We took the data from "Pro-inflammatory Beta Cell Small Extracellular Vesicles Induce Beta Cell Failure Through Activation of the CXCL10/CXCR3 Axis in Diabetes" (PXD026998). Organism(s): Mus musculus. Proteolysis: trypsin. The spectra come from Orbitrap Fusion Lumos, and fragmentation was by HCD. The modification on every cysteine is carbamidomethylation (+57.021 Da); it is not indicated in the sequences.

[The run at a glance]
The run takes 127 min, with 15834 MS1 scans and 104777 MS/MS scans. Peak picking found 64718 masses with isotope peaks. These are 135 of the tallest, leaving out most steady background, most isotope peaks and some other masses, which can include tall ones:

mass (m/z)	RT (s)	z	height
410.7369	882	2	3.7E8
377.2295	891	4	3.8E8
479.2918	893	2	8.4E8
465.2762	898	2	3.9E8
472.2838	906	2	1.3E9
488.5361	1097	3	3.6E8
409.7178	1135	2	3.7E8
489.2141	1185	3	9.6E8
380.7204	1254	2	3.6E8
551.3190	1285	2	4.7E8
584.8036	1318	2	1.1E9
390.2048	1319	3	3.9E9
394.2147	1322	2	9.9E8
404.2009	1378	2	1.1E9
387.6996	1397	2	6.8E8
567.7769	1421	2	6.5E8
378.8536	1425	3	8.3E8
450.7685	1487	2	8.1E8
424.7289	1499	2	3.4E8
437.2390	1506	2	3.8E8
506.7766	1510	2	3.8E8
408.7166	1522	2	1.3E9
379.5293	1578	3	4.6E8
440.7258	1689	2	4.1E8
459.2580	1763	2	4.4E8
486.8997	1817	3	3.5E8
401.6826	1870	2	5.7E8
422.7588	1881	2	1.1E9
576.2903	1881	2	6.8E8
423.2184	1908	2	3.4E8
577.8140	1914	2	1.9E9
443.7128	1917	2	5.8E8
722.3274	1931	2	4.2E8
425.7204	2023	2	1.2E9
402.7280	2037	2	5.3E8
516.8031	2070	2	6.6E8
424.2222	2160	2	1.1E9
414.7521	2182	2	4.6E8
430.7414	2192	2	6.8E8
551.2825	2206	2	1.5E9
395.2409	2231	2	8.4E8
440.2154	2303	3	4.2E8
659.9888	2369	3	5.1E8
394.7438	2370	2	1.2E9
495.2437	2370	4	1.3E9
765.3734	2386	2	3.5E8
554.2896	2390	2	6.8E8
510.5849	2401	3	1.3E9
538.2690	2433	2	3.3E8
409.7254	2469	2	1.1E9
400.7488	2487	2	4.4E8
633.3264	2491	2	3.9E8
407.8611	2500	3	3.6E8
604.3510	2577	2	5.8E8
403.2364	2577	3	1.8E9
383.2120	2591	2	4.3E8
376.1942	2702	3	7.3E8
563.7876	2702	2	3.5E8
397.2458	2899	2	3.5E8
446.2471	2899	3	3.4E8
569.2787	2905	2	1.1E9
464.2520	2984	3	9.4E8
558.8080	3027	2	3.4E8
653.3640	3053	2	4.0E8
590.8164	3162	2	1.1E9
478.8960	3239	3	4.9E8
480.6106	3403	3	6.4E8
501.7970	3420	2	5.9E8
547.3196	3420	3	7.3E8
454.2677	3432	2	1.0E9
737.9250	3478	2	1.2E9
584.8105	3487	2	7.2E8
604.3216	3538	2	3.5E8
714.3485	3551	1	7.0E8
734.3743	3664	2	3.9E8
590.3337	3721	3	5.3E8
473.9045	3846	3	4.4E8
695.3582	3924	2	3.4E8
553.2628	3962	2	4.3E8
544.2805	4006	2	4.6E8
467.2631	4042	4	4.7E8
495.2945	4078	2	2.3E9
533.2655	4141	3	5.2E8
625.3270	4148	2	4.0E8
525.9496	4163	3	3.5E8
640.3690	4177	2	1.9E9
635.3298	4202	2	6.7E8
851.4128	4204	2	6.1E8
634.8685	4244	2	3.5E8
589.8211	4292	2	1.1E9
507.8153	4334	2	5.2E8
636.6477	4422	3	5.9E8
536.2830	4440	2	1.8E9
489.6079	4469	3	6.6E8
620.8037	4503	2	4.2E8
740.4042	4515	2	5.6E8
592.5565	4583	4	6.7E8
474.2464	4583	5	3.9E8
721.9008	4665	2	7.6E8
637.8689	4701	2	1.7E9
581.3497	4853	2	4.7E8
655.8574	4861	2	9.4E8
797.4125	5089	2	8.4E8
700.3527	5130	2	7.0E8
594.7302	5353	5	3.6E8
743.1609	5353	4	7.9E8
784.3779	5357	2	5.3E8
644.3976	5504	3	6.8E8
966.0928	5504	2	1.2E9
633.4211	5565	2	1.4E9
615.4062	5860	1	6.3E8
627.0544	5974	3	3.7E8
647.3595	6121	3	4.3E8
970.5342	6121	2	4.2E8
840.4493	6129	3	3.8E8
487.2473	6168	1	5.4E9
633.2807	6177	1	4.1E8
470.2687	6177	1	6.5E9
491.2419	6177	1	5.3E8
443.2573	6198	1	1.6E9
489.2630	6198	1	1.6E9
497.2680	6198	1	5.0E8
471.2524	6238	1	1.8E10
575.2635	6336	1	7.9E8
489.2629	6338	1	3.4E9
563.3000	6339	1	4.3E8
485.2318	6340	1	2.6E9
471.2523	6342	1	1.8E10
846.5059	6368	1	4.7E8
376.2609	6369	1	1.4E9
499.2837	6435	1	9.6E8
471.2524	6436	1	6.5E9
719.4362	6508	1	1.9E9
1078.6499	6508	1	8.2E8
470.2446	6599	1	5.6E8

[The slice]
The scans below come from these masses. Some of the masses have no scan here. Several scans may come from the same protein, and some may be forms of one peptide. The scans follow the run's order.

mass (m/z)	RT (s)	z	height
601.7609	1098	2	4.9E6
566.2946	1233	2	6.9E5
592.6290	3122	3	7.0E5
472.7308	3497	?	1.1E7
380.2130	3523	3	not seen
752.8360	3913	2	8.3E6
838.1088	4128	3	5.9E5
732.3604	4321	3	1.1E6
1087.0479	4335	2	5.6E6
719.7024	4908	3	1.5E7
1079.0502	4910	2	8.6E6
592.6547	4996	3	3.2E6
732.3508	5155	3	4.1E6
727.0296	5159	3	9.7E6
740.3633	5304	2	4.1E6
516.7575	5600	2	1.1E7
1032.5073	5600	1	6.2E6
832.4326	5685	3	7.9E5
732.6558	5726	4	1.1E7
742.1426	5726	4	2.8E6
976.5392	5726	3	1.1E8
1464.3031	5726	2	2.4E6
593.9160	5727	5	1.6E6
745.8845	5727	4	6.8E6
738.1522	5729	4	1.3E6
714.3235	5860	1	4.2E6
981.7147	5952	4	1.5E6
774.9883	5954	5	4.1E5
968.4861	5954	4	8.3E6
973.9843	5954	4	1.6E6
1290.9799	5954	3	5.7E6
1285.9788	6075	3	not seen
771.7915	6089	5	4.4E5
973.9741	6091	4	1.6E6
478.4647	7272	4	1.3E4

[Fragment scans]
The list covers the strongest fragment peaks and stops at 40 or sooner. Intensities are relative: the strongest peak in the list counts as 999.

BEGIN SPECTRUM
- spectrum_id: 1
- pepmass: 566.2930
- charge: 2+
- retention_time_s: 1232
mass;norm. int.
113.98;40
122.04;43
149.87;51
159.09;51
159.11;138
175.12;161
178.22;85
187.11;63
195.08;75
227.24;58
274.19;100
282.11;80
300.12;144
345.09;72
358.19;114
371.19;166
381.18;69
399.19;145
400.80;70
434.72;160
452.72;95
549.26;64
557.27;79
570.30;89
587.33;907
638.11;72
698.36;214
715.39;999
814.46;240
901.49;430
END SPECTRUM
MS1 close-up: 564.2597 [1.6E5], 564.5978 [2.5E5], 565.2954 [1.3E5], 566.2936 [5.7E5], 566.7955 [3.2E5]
Peak annotations: 159.11: internal-SV-CO; 175.12: y1; 187.11: internal-SV; 274.19: y2; 300.12: b3-H2O; 358.19: y6++; 399.19: b4-H2O; 570.30: y5-NH3; 587.33: y5; 698.36: y6-NH3; 715.39: y6; 814.46: y7; 901.49: y8
Call: ETSVQGQQVR
Certainty: very high
From: Beta-1,3-galactosyltransferase 5 (B3galt5, Q9JI67)

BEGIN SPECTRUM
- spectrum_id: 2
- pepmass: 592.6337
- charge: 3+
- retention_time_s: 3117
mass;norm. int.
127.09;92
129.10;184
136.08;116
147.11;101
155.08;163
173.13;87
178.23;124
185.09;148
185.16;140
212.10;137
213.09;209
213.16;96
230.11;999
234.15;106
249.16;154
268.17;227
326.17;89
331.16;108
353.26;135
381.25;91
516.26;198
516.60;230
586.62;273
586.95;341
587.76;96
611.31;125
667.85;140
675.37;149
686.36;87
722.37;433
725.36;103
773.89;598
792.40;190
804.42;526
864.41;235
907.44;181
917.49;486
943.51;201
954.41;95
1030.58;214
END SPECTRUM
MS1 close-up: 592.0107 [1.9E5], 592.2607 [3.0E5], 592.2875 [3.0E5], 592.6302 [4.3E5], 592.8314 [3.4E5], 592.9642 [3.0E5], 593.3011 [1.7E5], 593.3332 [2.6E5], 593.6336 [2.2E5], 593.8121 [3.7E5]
Peak annotations: 136.08: imm(Y); 212.10: b2-H2O; 213.09: b2-NH3; 230.11: b2; 326.17: internal-PDL; 516.26: y13+++; 516.60: y13+++ iso1; 586.62: p-H2O+++; 586.95: p-NH3+++; 611.31: y10++; 667.85: y11++; 722.37: y5; 725.36: y12++; 773.89: y13++
Call: QTPDLAENGKPWTYR
Certainty: moderate
From: Myb-binding protein 1A (Mybbp1a, Q7TPV4), if the peptide is right

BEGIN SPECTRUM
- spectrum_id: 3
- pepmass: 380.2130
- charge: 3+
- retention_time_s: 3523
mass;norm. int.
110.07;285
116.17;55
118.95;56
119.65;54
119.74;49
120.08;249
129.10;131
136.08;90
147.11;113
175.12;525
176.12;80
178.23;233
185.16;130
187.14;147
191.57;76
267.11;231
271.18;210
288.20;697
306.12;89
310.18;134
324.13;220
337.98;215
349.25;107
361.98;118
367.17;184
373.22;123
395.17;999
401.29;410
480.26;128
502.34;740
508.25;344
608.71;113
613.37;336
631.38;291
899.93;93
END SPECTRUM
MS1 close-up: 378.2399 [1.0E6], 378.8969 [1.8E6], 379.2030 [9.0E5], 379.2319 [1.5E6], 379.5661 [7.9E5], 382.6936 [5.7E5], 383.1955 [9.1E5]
Peak annotations: 110.07: imm(H); 175.12: y1; 267.11: b2; 271.18: y2-NH3; 288.20: y2; 306.12: b3-H2O; 324.13: b3; 367.17: a4; 395.17: b4; 401.29: y3; 480.26: a5; 502.34: y4; 508.25: b5; 613.37: y5-H2O; 631.38: y5
Call: HEGALETLLR
Certainty: very high
From: Programmed cell death 6-interacting protein (Pdcd6ip, Q9WU78)

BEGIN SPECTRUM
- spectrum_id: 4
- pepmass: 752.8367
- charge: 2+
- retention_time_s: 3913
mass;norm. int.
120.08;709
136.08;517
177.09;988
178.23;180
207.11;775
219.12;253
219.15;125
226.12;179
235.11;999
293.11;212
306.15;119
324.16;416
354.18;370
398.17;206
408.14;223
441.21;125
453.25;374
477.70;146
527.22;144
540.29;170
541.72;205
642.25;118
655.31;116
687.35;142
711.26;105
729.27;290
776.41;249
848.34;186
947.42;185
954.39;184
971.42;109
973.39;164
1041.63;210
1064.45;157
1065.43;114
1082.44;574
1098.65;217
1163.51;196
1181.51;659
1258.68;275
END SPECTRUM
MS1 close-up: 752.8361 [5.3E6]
Peak annotations: 120.08: imm(F); 136.08: imm(Y); 177.09: y2; 207.11: a2; 226.12: internal-PQ; 235.11: b2; 293.11: internal-YE; 306.15: y3-H2O; 324.16: y3; 354.18: internal-PQQ; 398.17: b3; 408.14: internal-YED; 441.21: internal-SPQQ; 453.25: internal-PQQV; 527.22: b4; 642.25: b5; 687.35: internal-PQQVFS; 711.26: b6-H2O; 729.27: b6; 776.41: y7; 954.39: b8; 1064.45: b9-H2O; 1065.43: b9-NH3; 1082.44: b9; 1163.51: b10-H2O; 1181.51: b10
Call: AYYEDSPQQVFSA
Certainty: very high

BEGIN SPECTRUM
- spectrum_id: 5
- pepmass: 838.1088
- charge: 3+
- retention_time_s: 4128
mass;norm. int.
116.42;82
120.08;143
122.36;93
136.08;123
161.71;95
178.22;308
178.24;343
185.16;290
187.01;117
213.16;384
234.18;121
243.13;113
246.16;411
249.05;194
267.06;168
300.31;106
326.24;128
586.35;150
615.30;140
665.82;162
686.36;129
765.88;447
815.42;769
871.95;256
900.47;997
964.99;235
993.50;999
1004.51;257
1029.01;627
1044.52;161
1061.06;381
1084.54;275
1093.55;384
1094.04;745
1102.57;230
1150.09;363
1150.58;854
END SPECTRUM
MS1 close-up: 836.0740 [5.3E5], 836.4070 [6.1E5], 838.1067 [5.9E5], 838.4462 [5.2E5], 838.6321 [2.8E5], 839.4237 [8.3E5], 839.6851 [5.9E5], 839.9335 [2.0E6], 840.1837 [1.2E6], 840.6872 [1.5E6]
Peak annotations: -
Call: not identified

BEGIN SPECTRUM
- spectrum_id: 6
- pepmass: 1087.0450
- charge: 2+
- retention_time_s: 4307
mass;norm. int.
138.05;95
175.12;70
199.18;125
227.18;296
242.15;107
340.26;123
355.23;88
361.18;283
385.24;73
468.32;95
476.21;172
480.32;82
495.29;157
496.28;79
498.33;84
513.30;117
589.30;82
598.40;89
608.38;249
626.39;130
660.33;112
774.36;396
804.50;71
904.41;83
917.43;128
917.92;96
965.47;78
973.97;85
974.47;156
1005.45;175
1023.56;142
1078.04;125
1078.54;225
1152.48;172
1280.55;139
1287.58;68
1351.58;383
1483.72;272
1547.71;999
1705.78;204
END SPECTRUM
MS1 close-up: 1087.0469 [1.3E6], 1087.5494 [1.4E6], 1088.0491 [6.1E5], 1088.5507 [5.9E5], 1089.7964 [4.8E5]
Peak annotations: 175.12: y1; 199.18: a2; 227.18: b2; 242.15: internal-LQ; 340.26: b3; 355.23: internal-LLQ; 361.18: y3; 468.32: b4; 476.21: y4; 589.30: y5; 598.40: a6; 608.38: b6-H2O; 626.39: b6; 660.33: y6; 774.36: y14++; 804.50: b8-H2O; 904.41: y8; 917.43: y17++; 973.97: y18++; 974.47: y18++ iso1; 1005.45: y9; 1078.04: p-H2O++; 1078.54: p-NH3++; 1152.48: y10; 1280.55: y11; 1351.58: y12; 1483.72: y14-CH4SO; 1547.71: y14; 1705.78: y16
Call: ILLQGTPVAQM[+15.9949]TEDAIDGER
Certainty: very high

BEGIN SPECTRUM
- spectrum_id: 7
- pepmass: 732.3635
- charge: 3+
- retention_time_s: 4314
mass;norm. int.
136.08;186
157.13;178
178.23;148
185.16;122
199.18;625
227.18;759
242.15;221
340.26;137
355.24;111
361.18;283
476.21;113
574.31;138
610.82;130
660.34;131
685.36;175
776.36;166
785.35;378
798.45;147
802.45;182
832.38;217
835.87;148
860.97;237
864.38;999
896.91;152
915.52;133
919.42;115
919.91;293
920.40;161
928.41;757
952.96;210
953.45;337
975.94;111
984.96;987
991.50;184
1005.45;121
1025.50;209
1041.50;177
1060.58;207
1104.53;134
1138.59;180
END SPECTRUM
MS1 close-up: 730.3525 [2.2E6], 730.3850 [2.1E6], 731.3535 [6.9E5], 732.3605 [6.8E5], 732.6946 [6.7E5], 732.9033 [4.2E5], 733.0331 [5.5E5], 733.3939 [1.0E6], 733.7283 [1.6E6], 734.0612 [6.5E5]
Peak annotations: -
Call: unassigned

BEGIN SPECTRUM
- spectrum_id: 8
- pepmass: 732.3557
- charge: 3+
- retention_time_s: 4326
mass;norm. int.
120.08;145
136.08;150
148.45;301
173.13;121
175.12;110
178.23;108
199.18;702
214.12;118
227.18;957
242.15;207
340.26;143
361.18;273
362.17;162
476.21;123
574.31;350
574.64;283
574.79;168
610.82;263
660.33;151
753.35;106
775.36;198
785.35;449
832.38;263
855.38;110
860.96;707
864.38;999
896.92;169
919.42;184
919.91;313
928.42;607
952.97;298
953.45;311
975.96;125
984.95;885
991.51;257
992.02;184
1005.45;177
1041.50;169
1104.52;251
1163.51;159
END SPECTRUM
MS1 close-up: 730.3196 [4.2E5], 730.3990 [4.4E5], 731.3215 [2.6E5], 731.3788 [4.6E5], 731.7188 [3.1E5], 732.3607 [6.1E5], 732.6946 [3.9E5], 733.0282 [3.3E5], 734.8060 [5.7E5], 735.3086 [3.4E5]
Compared with scan 6, the neutral mass is about 21.97 Da heavier. The peaks in common include that scan's b2, b3, y1, y3, y4 and y6. Moved by the same mass, divided by the ion's charge: that scan's y14++ to 785.35, y17++ to 928.42, y18++ to 984.95.
Peak annotations: 175.12: y1; 199.18: a2; 227.18: b2; 242.15: internal-LQ; 340.26: b3; 361.18: y3; 476.21: y4; 660.33: y6; 775.36: y7; 785.35: y14++; 864.38: y16++; 928.42: y17++; 984.95: y18++; 1041.50: y19++
Call: ILLQGTPVAQMTEDAIDGER, carrying a potassium ion in place of a proton (+37.956 Da) at an undetermined site
Certainty: high

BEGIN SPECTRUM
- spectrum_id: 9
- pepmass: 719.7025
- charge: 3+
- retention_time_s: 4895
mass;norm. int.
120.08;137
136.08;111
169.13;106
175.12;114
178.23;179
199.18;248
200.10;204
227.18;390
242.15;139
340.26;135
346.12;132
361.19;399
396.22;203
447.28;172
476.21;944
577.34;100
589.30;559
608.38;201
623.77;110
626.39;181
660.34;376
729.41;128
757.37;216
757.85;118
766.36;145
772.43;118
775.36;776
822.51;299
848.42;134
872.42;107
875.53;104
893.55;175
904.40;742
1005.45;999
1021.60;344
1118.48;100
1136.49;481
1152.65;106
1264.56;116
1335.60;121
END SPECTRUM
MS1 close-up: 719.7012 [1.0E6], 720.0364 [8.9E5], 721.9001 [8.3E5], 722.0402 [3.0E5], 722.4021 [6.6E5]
Compared with scan 6, this peptide measures about 15.99 Da lighter. Recurring here: scan 6's b6, y1, y3, y4, y5, y6, y8 and y9. Moved by the same mass, divided by the ion's charge: that scan's y10 to 1136.49, y11 to 1264.56, y12 to 1335.60, y14++ to 766.36.
Peak annotations: 175.12: y1; 199.18: a2; 200.10: internal-AQ; 227.18: b2; 242.15: internal-LQ; 340.26: b3; 346.12: internal-TED; 361.19: y3; 396.22: internal-PVAQ; 476.21: y4; 589.30: y5; 608.38: b6-H2O; 623.77: y11-H2O++; 626.39: b6; 660.34: y6; 757.37: y14-H2O++; 757.85: y14-NH3++; 766.36: y14++; 775.36: y7; 822.51: b8; 875.53: b9-H2O; 893.55: b9; 904.40: y8; 1005.45: y9; 1021.60: b10; 1118.48: y10-H2O; 1136.49: y10; 1152.65: b11; 1264.56: y11; 1335.60: y12
Call: ILLQGTPVAQMTEDAIDGER
Certainty: very high

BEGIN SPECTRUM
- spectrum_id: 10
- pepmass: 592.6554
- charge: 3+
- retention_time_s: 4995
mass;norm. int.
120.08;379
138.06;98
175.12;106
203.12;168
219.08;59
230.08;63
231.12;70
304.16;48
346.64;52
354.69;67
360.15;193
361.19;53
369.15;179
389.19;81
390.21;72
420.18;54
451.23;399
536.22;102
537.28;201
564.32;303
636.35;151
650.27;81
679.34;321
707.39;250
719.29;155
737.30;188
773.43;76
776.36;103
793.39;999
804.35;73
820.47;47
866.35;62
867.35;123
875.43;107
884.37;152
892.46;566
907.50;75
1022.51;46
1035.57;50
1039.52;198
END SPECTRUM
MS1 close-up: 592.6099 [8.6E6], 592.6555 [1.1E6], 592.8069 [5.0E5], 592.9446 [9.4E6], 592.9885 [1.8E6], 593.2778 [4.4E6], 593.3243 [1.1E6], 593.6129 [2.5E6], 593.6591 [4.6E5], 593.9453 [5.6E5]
Peak annotations: 120.08: imm(F); 175.12: y1; 203.12: a2; 231.12: b2; 390.21: y3; 537.28: y4; 636.35: y5; 707.39: y6; 773.43: y14++; 820.47: y7; 907.50: y8; 1035.57: y9
Call: MVPVSVQQSLAVFSQR
Certainty: very high
From: Programmed cell death 6-interacting protein (Pdcd6ip, Q9WU78)

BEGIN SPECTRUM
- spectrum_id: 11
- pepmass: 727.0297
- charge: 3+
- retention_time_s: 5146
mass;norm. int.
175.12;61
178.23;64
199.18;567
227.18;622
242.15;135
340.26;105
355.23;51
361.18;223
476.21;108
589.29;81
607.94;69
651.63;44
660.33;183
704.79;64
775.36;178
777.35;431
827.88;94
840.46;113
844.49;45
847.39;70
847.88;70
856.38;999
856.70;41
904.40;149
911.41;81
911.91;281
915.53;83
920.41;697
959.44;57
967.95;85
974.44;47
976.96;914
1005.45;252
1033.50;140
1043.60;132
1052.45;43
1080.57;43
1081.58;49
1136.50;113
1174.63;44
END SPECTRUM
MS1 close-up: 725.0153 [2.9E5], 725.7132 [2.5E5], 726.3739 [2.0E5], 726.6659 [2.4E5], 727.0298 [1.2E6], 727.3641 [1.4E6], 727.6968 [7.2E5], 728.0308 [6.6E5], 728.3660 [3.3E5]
Peak annotations: -
Call: no confident match

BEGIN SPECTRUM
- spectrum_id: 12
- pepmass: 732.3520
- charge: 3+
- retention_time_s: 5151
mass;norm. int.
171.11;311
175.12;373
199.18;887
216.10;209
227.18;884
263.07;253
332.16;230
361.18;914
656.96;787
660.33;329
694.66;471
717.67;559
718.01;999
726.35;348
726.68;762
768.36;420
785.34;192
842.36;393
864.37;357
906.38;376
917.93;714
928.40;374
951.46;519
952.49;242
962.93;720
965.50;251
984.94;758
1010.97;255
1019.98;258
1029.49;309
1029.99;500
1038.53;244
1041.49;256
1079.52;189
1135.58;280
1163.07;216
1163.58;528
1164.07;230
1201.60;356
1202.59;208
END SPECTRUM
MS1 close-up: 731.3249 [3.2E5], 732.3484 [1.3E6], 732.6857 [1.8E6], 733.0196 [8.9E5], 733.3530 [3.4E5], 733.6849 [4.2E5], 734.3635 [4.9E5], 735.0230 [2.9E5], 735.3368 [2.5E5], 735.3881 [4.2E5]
Peak annotations: 175.12: y1; 199.18: a2; 227.18: b2; 361.18: y3; 656.96: y18+++; 660.33: y6; 694.66: y19+++; 726.35: p-H2O+++; 726.68: p-NH3+++; 785.34: y14++; 864.37: y16++; 928.40: y17++; 984.94: y18++; 1041.49: y19++
Call: ILLQGTPVAQMTEDAIDGER, carrying a calcium ion in place of two protons (+37.947 Da) at an undetermined site
Certainty: low

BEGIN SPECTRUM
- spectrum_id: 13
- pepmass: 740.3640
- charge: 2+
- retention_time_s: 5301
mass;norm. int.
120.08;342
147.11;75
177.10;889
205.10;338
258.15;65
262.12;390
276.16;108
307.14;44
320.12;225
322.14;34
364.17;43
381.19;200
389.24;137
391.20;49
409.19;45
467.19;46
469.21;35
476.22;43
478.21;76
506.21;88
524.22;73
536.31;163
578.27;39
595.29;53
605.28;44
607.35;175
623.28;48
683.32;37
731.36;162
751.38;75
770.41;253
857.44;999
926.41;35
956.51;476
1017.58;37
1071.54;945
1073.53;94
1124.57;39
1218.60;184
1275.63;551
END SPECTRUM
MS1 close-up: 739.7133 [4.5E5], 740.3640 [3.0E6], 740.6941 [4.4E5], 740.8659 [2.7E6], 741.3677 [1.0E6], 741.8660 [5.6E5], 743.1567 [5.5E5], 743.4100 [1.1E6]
Peak annotations: 120.08: imm(F); 147.11: y1; 177.10: a2; 205.10: b2; 258.15: y2-H2O; 262.12: b3; 276.16: y2; 320.12: internal-GFD; 322.14: internal-SYA; 381.19: a4; 389.24: y3; 409.19: b4; 467.19: internal-FGFD; 469.21: internal-SYAF; 506.21: b5-H2O; 524.22: b5; 536.31: y4; 595.29: a6; 605.28: b6-H2O; 607.35: y5; 623.28: b6; 731.36: p-H2O++; 770.41: y6; 857.44: y7; 926.41: b9-H2O; 956.51: y8; 1071.54: y9; 1218.60: y10; 1275.63: y11
Call: GFGFDVSYAFLEK
Certainty: very high

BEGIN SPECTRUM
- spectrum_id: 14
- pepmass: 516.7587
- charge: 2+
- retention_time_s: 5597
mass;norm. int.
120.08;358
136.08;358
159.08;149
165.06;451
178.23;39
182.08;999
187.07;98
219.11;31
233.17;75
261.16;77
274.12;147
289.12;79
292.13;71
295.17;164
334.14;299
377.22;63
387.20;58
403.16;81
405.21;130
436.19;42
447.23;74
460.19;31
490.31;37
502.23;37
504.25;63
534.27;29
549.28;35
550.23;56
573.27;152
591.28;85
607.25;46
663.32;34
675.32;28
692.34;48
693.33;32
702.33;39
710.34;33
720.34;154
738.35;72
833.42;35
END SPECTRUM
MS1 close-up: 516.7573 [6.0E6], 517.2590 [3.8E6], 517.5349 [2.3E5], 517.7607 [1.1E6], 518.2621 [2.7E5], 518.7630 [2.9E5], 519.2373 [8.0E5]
Peak annotations: 120.08: imm(F); 136.08: imm(Y); 159.08: a2; 182.08: y1; 187.07: b2; 219.11: internal-AF; 233.17: internal-FL-CO; 261.16: internal-FL; 274.12: internal-GSF-H2O; 292.13: internal-GSF; 295.17: y2; 334.14: b3; 405.21: internal-FLGS; 447.23: b4; 504.25: b5; 573.27: b6-H2O; 591.28: b6; 720.34: b7-H2O; 738.35: b7; 833.42: b8-H2O
Call: DAFLGSFLY
Certainty: very high

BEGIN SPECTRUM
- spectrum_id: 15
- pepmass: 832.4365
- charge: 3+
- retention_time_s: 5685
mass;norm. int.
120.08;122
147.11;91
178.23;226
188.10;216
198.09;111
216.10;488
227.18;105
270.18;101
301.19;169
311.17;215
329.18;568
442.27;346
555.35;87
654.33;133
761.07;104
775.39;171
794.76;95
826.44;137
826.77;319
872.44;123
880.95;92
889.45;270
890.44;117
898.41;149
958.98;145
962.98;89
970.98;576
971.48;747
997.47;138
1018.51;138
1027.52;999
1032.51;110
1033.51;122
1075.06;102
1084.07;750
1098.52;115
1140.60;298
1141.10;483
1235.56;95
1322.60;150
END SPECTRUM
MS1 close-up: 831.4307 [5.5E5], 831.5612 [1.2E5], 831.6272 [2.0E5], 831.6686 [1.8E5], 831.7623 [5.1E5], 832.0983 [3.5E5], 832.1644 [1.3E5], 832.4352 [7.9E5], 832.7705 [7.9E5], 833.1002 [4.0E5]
Peak annotations: 120.08: imm(F); 147.11: y1; 188.10: a2; 198.09: b2-H2O; 216.10: b2; 227.18: internal-LI; 301.19: a3; 311.17: b3-H2O; 329.18: b3; 442.27: b4; 555.35: b5; 654.33: y5; 775.39: y13++; 826.44: p-H2O+++; 826.77: p-NH3+++; 889.45: y15++; 898.41: y7; 970.98: y16++; 971.48: y16++ iso1; 997.47: y8; 1018.51: y17-H2O++; 1027.52: y17++; 1075.06: y18-H2O++; 1084.07: y18++; 1098.52: y9; 1140.60: y19++; 1141.10: y19++ iso1; 1235.56: y10; 1322.60: y11
Call: NTLIIYLDKVSHTVEDCLSFK
Certainty: very high

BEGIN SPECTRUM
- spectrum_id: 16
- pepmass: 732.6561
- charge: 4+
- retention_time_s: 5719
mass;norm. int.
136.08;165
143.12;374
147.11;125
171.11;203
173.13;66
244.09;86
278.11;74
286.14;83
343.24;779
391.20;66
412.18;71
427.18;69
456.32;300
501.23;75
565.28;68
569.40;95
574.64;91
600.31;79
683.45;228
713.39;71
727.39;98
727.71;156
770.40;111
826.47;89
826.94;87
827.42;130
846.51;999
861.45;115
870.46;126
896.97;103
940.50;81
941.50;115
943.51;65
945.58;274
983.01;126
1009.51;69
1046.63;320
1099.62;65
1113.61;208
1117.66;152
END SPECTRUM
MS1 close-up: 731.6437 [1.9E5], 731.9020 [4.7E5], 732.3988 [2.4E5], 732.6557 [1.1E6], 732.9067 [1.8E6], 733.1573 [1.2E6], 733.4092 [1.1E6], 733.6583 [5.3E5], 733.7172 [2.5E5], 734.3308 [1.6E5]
Peak annotations: 136.08: imm(Y); 143.12: a2; 147.11: y1; 171.11: b2; 244.09: internal-DQ; 278.11: internal-YN; 286.14: b3; 343.24: y3; 391.20: internal-YNL; 427.18: internal-PEAE; 456.32: y4; 501.23: b5; 569.40: y5; 600.31: b6; 683.45: y6; 713.39: b7; 770.40: b14++; 826.47: b8; 826.94: b15++; 846.51: y7; 861.45: b16-H2O++; 870.46: b16++; 896.97: b17-H2O++; 940.50: b9-NH3; 941.50: b18++; 945.58: y8; 983.01: b19-H2O++; 1046.63: y9; 1113.61: b10; 1117.66: y10
Call: AVDQSVLLMRPEAELSAATVYNLLPVK
Certainty: very high

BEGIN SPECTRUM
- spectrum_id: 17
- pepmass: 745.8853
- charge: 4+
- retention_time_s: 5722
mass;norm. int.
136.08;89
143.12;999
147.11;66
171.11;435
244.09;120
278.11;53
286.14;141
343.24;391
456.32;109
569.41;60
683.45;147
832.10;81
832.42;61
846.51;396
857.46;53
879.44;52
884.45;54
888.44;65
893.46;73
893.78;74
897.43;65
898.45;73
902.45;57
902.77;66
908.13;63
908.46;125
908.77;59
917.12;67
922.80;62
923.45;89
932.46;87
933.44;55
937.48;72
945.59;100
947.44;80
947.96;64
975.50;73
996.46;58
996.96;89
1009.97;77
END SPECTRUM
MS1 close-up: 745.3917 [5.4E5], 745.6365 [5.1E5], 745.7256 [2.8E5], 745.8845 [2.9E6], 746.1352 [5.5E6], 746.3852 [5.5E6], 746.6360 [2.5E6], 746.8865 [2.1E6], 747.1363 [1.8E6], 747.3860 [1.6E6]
Peak annotations: 136.08: imm(Y); 143.12: a2; 147.11: y1; 171.11: b2; 244.09: internal-DQ; 278.11: internal-YN; 286.14: b3; 343.24: y3; 456.32: y4; 569.41: y5; 683.45: y6; 846.51: y7; 937.48: y25+++; 945.59: y8; 1009.97: b19-NH3++
Call: AVDQSVLLMRPEAELSAATVYNLLPVK with an iron(III) ion in place of three protons (+52.911 Da); the site is not settled
Certainty: low

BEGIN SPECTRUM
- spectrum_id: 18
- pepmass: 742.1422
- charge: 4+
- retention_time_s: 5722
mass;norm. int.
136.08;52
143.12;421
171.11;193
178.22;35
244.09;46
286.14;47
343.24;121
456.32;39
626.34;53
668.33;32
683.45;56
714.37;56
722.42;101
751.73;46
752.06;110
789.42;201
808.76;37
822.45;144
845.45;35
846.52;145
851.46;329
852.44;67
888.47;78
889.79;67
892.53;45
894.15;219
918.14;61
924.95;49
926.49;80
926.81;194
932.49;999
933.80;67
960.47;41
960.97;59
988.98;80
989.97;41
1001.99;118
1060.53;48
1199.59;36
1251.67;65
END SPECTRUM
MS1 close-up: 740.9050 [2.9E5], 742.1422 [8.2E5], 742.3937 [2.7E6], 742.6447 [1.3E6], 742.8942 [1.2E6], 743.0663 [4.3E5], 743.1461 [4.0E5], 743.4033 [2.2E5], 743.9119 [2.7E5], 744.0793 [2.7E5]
Peak annotations: 136.08: imm(Y); 143.12: a2; 171.11: b2; 244.09: internal-DQ; 286.14: b3; 343.24: y3; 456.32: y4; 683.45: y6; 751.73: y20+++; 789.42: y21+++; 822.45: y22+++; 846.52: y7; 851.46: y23+++; 894.15: y24+++; 924.95: b17++; 932.49: y25+++; 960.47: b18++; 960.97: b18++ iso1; 1001.99: b19-H2O++; 1060.53: b20++
Call: AVDQSVLLMRPEAELSAATVYNLLPVK with a calcium ion in place of two protons (+37.947 Da); the site is not settled
Certainty: low

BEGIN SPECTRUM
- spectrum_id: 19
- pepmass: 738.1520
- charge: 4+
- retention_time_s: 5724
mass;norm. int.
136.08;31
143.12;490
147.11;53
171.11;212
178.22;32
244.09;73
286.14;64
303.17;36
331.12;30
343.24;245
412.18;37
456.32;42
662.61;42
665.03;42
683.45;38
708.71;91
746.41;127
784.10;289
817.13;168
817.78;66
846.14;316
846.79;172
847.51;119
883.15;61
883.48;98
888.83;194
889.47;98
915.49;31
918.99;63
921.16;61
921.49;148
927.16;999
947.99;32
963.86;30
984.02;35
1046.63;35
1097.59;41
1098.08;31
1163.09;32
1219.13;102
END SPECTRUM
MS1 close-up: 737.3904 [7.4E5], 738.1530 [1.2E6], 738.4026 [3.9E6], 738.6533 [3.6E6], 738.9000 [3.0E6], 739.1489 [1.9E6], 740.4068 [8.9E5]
Relative to scan 16, the neutral mass is about 21.98 Da heavier. The peaks in common include scan 16's b2, b3, y1, y3, y4, y6 and y9.
Peak annotations: 136.08: imm(Y); 143.12: a2; 147.11: y1; 171.11: b2; 244.09: internal-DQ; 286.14: b3; 331.12: internal-DQS; 343.24: y3; 456.32: y4; 665.03: y18+++; 683.45: y6; 708.71: y19+++; 746.41: y20+++; 784.10: y21+++; 817.13: y22+++; 846.14: y23+++; 888.83: y24+++; 918.99: y17++; 927.16: y25+++; 1046.63: y9
Call: AVDQSVLLMRPEAELSAATVYNLLPVK, carrying a sodium ion in place of a proton (+21.982 Da) at an undetermined site
Certainty: high

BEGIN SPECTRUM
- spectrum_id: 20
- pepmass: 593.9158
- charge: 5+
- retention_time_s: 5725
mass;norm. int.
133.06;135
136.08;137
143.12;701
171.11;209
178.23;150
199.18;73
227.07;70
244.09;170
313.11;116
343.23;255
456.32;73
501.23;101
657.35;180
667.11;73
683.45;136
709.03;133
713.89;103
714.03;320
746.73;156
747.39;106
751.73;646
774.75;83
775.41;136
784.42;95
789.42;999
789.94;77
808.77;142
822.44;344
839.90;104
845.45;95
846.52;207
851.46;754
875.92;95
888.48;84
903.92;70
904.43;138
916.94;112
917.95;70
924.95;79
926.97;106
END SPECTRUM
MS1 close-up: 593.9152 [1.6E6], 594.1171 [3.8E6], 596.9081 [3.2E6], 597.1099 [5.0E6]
Peak annotations: -
Call: unknown

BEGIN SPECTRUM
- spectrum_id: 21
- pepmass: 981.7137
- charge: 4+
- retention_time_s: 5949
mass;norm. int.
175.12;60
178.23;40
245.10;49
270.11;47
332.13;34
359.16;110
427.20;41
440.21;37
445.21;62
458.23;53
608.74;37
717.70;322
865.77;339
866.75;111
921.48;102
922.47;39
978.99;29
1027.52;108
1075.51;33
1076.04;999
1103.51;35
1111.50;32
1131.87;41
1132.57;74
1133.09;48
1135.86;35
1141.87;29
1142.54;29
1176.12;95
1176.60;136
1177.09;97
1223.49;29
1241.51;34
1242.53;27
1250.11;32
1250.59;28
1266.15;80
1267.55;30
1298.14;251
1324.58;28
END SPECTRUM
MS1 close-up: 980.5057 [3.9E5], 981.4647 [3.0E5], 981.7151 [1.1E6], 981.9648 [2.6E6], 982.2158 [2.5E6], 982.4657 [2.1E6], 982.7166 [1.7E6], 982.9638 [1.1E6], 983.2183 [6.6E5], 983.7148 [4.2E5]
Peak annotations: 175.12: y1; 245.10: internal-PM[+15.9949]; 270.11: b3-H2O; 332.13: internal-PM[+15.9949]S; 359.16: b4; 440.21: b5-H2O; 445.21: internal-IPM[+15.9949]S; 458.23: b5; 717.70: y17+++; 865.77: y21+++; 921.48: y14++; 978.99: y15++; 1027.52: y16++; 1076.04: y17++; 1266.15: y21-CH4SO++; 1298.14: y21++
Call: GTEAVGSTFLEAIPM[+15.9949]SLPPDVEFNRPFLCILYDR, carrying an iron(III) ion in place of three protons (+52.911 Da) at an undetermined site
Certainty: low

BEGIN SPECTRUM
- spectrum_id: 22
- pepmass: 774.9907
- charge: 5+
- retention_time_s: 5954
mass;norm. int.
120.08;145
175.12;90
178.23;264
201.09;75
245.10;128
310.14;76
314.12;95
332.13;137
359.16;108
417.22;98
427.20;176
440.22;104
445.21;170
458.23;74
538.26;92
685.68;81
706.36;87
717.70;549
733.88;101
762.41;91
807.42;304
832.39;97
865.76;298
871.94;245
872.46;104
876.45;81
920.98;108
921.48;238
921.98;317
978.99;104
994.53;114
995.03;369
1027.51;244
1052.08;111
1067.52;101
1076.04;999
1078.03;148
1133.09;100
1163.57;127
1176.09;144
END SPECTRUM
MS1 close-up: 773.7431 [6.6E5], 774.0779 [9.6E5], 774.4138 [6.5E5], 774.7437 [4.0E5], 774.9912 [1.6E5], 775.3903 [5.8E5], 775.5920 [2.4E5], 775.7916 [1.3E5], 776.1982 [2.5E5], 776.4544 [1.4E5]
Peak annotations: 120.08: imm(F); 175.12: y1; 201.09: internal-EA; 245.10: internal-PM[+15.9949]; 310.14: internal-PPD; 314.12: internal-PM[+15.9949]S-H2O; 332.13: internal-PM[+15.9949]S; 359.16: b4; 440.22: b5-H2O; 445.21: internal-IPM[+15.9949]S; 458.23: b5; 538.26: internal-PPDVE; 717.70: y17+++; 733.88: y11++; 807.42: y12++; 832.39: b9-H2O; 865.76: y21+++; 871.94: y13++; 921.48: y14++; 921.98: y14++ iso1; 978.99: y15++; 1027.51: y16++; 1067.52: y17-NH3++; 1076.04: y17++; 1163.57: b12; 1176.09: y19++
Call: GTEAVGSTFLEAIPM[+15.9949]SLPPDVEFNRPFLCILYDR
Certainty: high

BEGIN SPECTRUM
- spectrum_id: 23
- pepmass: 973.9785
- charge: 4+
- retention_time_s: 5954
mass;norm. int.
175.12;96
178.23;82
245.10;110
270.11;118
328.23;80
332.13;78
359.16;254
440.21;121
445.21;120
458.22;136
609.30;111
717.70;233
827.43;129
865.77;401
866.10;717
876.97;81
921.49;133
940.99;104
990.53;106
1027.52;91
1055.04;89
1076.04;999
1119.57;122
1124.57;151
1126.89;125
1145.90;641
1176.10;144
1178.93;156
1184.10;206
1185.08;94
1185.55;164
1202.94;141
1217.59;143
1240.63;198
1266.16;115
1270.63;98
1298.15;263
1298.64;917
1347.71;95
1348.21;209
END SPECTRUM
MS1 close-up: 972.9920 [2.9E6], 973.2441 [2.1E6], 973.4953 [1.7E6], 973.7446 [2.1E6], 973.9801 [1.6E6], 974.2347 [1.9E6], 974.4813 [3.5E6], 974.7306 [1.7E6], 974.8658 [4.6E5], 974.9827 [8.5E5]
Peak annotations: 175.12: y1; 245.10: internal-PM[+15.9949]; 270.11: b3-H2O; 332.13: internal-PM[+15.9949]S; 359.16: b4; 440.21: b5-H2O; 445.21: internal-IPM[+15.9949]S; 458.22: b5; 717.70: y17+++; 865.77: y21+++; 866.10: y21+++ iso1; 921.49: y14++; 1027.52: y16++; 1076.04: y17++; 1126.89: y28+++; 1145.90: y29+++; 1176.10: y19++; 1178.93: y30+++; 1185.55: b12; 1240.63: y20-H2O++; 1270.63: a13; 1298.15: y21++; 1298.64: b13
Call: GTEAVGSTFLEAIPM[+15.9949]SLPPDVEFNRPFLCILYDR + a sodium ion in place of a proton (+21.982 Da) (site open)
Certainty: low

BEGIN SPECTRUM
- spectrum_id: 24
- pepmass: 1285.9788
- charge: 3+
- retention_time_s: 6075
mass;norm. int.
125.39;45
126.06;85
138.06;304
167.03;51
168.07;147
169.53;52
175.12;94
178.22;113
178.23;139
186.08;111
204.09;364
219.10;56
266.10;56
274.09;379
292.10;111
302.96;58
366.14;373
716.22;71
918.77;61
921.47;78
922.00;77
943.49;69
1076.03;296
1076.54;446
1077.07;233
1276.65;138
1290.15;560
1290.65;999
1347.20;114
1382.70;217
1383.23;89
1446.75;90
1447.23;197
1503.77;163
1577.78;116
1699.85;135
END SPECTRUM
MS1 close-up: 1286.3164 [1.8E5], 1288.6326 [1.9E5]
Peak annotations: 175.12: y1; 1076.54: y17++; 1276.65: b13; 1290.65: y21++; 1347.20: y22++; 1382.70: y23++; 1447.23: y24++; 1503.77: y25++; 1699.85: y29++
Call: GTEAVGSTFLEAIPMSLPPDVEFN[+0.9840]RPFLCILYDR
Certainty: low

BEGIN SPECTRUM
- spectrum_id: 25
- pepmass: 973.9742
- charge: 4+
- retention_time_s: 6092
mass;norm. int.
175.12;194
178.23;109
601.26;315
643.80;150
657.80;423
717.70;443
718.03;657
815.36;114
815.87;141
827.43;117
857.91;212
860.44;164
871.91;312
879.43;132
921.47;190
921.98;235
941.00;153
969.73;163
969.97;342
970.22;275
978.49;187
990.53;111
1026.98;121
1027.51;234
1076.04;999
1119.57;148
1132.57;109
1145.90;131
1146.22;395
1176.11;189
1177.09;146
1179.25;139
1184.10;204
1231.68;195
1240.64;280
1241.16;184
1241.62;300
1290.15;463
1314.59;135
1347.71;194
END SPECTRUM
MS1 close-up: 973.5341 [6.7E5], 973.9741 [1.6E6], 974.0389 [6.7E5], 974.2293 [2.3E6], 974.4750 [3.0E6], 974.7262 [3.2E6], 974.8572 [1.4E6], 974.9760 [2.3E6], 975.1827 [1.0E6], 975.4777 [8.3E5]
Peak annotations: 175.12: y1; 717.70: y17+++; 718.03: y17+++ iso1; 860.44: y21+++; 921.47: y14++; 921.98: y14++ iso1; 969.73: p-NH3++++; 969.97: y15-H2O++; 1027.51: y16++; 1076.04: y17++; 1132.57: y18++; 1145.90: y29+++; 1176.11: y19++; 1241.62: y20++; 1290.15: y21++; 1314.59: b13
Call: GTEAVGSTFLEAIPMSLPPDVEFNRPFLCILYDR + a calcium ion in place of two protons (+37.947 Da) (site open)
Certainty: low

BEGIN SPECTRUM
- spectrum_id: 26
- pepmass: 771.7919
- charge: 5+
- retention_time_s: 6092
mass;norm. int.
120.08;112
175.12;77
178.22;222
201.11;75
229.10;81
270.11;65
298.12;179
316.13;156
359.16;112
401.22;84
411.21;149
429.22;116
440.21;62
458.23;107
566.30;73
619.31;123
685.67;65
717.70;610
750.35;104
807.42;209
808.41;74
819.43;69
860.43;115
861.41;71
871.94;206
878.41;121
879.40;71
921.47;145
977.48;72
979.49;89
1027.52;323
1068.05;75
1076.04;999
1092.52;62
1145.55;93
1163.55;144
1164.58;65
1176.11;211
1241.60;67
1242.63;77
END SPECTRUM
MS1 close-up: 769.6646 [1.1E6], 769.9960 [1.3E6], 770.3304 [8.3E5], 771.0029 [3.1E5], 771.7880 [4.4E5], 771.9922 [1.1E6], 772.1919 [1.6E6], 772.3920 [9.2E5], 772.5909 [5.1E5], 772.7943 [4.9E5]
Against scan 22, the neutral mass is about 15.99 Da lighter. Shared peaks include scan 22's y1, y12++, y13++, y14++, y16++, y17++, y17+++ and y19++. Shifted by that mass, divided by the ion's charge: scan 22's y21+++ to 860.43.
Peak annotations: 120.08: imm(F); 175.12: y1; 201.11: internal-PM-CO; 229.10: internal-PM; 270.11: b3-H2O; 298.12: internal-PMS-H2O; 316.13: internal-PMS; 359.16: b4; 411.21: y6-H2O++; 429.22: internal-IPMS; 440.21: b5-H2O; 458.23: b5; 566.30: y4; 717.70: y17+++; 807.42: y12++; 860.43: y21+++; 871.94: y13++; 921.47: y14++; 1027.52: y16++; 1076.04: y17++; 1092.52: b11; 1145.55: b12-H2O; 1163.55: b12; 1176.11: y19++
Call: GTEAVGSTFLEAIPMSLPPDVEFNRPFLCILYDR
Certainty: high

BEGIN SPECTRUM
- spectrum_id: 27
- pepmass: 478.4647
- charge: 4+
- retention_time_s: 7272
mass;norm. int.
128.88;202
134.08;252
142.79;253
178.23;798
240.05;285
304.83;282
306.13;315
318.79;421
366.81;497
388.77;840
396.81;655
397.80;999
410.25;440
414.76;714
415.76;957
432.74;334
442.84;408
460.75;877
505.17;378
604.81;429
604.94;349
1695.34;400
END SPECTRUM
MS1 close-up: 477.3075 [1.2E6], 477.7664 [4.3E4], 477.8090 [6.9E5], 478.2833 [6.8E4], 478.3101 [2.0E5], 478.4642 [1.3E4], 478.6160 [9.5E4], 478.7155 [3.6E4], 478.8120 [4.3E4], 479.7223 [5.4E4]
Peak annotations: -
Call: unidentified

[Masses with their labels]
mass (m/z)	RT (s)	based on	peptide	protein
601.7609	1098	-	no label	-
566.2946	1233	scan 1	ETSVQGQQVR	B3galt5
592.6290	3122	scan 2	QTPDLAENGKPWTYR (uncertain)	Mybbp1a, if the peptide is right
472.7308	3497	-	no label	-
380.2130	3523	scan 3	HEGALETLLR	Pdcd6ip
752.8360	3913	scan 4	AYYEDSPQQVFSA	-
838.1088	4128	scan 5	no label	-
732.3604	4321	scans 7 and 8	ILLQGTPVAQMTEDAIDGER, carrying a potassium ion in place of a proton (+37.956 Da) at an undetermined site	-
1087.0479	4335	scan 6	ILLQGTPVAQM[+15.9949]TEDAIDGER	-
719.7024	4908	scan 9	ILLQGTPVAQMTEDAIDGER	-
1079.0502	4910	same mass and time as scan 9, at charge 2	ILLQGTPVAQMTEDAIDGER	-
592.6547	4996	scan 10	MVPVSVQQSLAVFSQR	Pdcd6ip
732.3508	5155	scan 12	ILLQGTPVAQMTEDAIDGER plus a calcium ion in place of two protons (+37.947 Da), site not determined (only a guess)	-
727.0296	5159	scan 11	no label	-
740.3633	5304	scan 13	GFGFDVSYAFLEK	-
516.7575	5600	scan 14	DAFLGSFLY	-
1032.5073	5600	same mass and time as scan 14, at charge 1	DAFLGSFLY	-
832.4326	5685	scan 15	NTLIIYLDKVSHTVEDCLSFK	-
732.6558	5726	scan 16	AVDQSVLLMRPEAELSAATVYNLLPVK	-
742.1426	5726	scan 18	AVDQSVLLMRPEAELSAATVYNLLPVK and a calcium ion in place of two protons (+37.947 Da), position not fixed by the fragments (only a guess)	-
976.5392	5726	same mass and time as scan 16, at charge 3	AVDQSVLLMRPEAELSAATVYNLLPVK	-
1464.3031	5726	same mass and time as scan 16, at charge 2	AVDQSVLLMRPEAELSAATVYNLLPVK	-
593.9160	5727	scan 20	no label	-
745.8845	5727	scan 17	AVDQSVLLMRPEAELSAATVYNLLPVK, carrying an iron(III) ion in place of three protons (+52.911 Da) at an undetermined site (only a guess)	-
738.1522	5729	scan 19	AVDQSVLLMRPEAELSAATVYNLLPVK plus a sodium ion in place of a proton (+21.982 Da), site not determined	-
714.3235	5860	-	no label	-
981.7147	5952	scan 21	GTEAVGSTFLEAIPM[+15.9949]SLPPDVEFNRPFLCILYDR, carrying an iron(III) ion in place of three protons (+52.911 Da) at an undetermined site (only a guess)	-
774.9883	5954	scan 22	GTEAVGSTFLEAIPM[+15.9949]SLPPDVEFNRPFLCILYDR	-
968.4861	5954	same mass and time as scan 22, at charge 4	GTEAVGSTFLEAIPM[+15.9949]SLPPDVEFNRPFLCILYDR	-
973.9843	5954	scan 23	GTEAVGSTFLEAIPM[+15.9949]SLPPDVEFNRPFLCILYDR with a sodium ion in place of a proton (+21.982 Da) (unlocalised) (only a guess)	-
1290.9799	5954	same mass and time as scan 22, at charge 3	GTEAVGSTFLEAIPM[+15.9949]SLPPDVEFNRPFLCILYDR	-
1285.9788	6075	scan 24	GTEAVGSTFLEAIPMSLPPDVEFN[+0.9840]RPFLCILYDR (only a guess)	-
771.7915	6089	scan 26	GTEAVGSTFLEAIPMSLPPDVEFNRPFLCILYDR	-
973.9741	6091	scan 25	GTEAVGSTFLEAIPMSLPPDVEFNRPFLCILYDR with a calcium ion in place of two protons (+37.947 Da); the site is not settled (only a guess)	-
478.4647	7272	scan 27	no label	-

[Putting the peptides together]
- Scans 3 and 10: 2 peptides of Programmed cell death 6-interacting protein (Pdcd6ip, Q9WU78). These scans cover residues 61-70 and 358-373 of its 869 residues.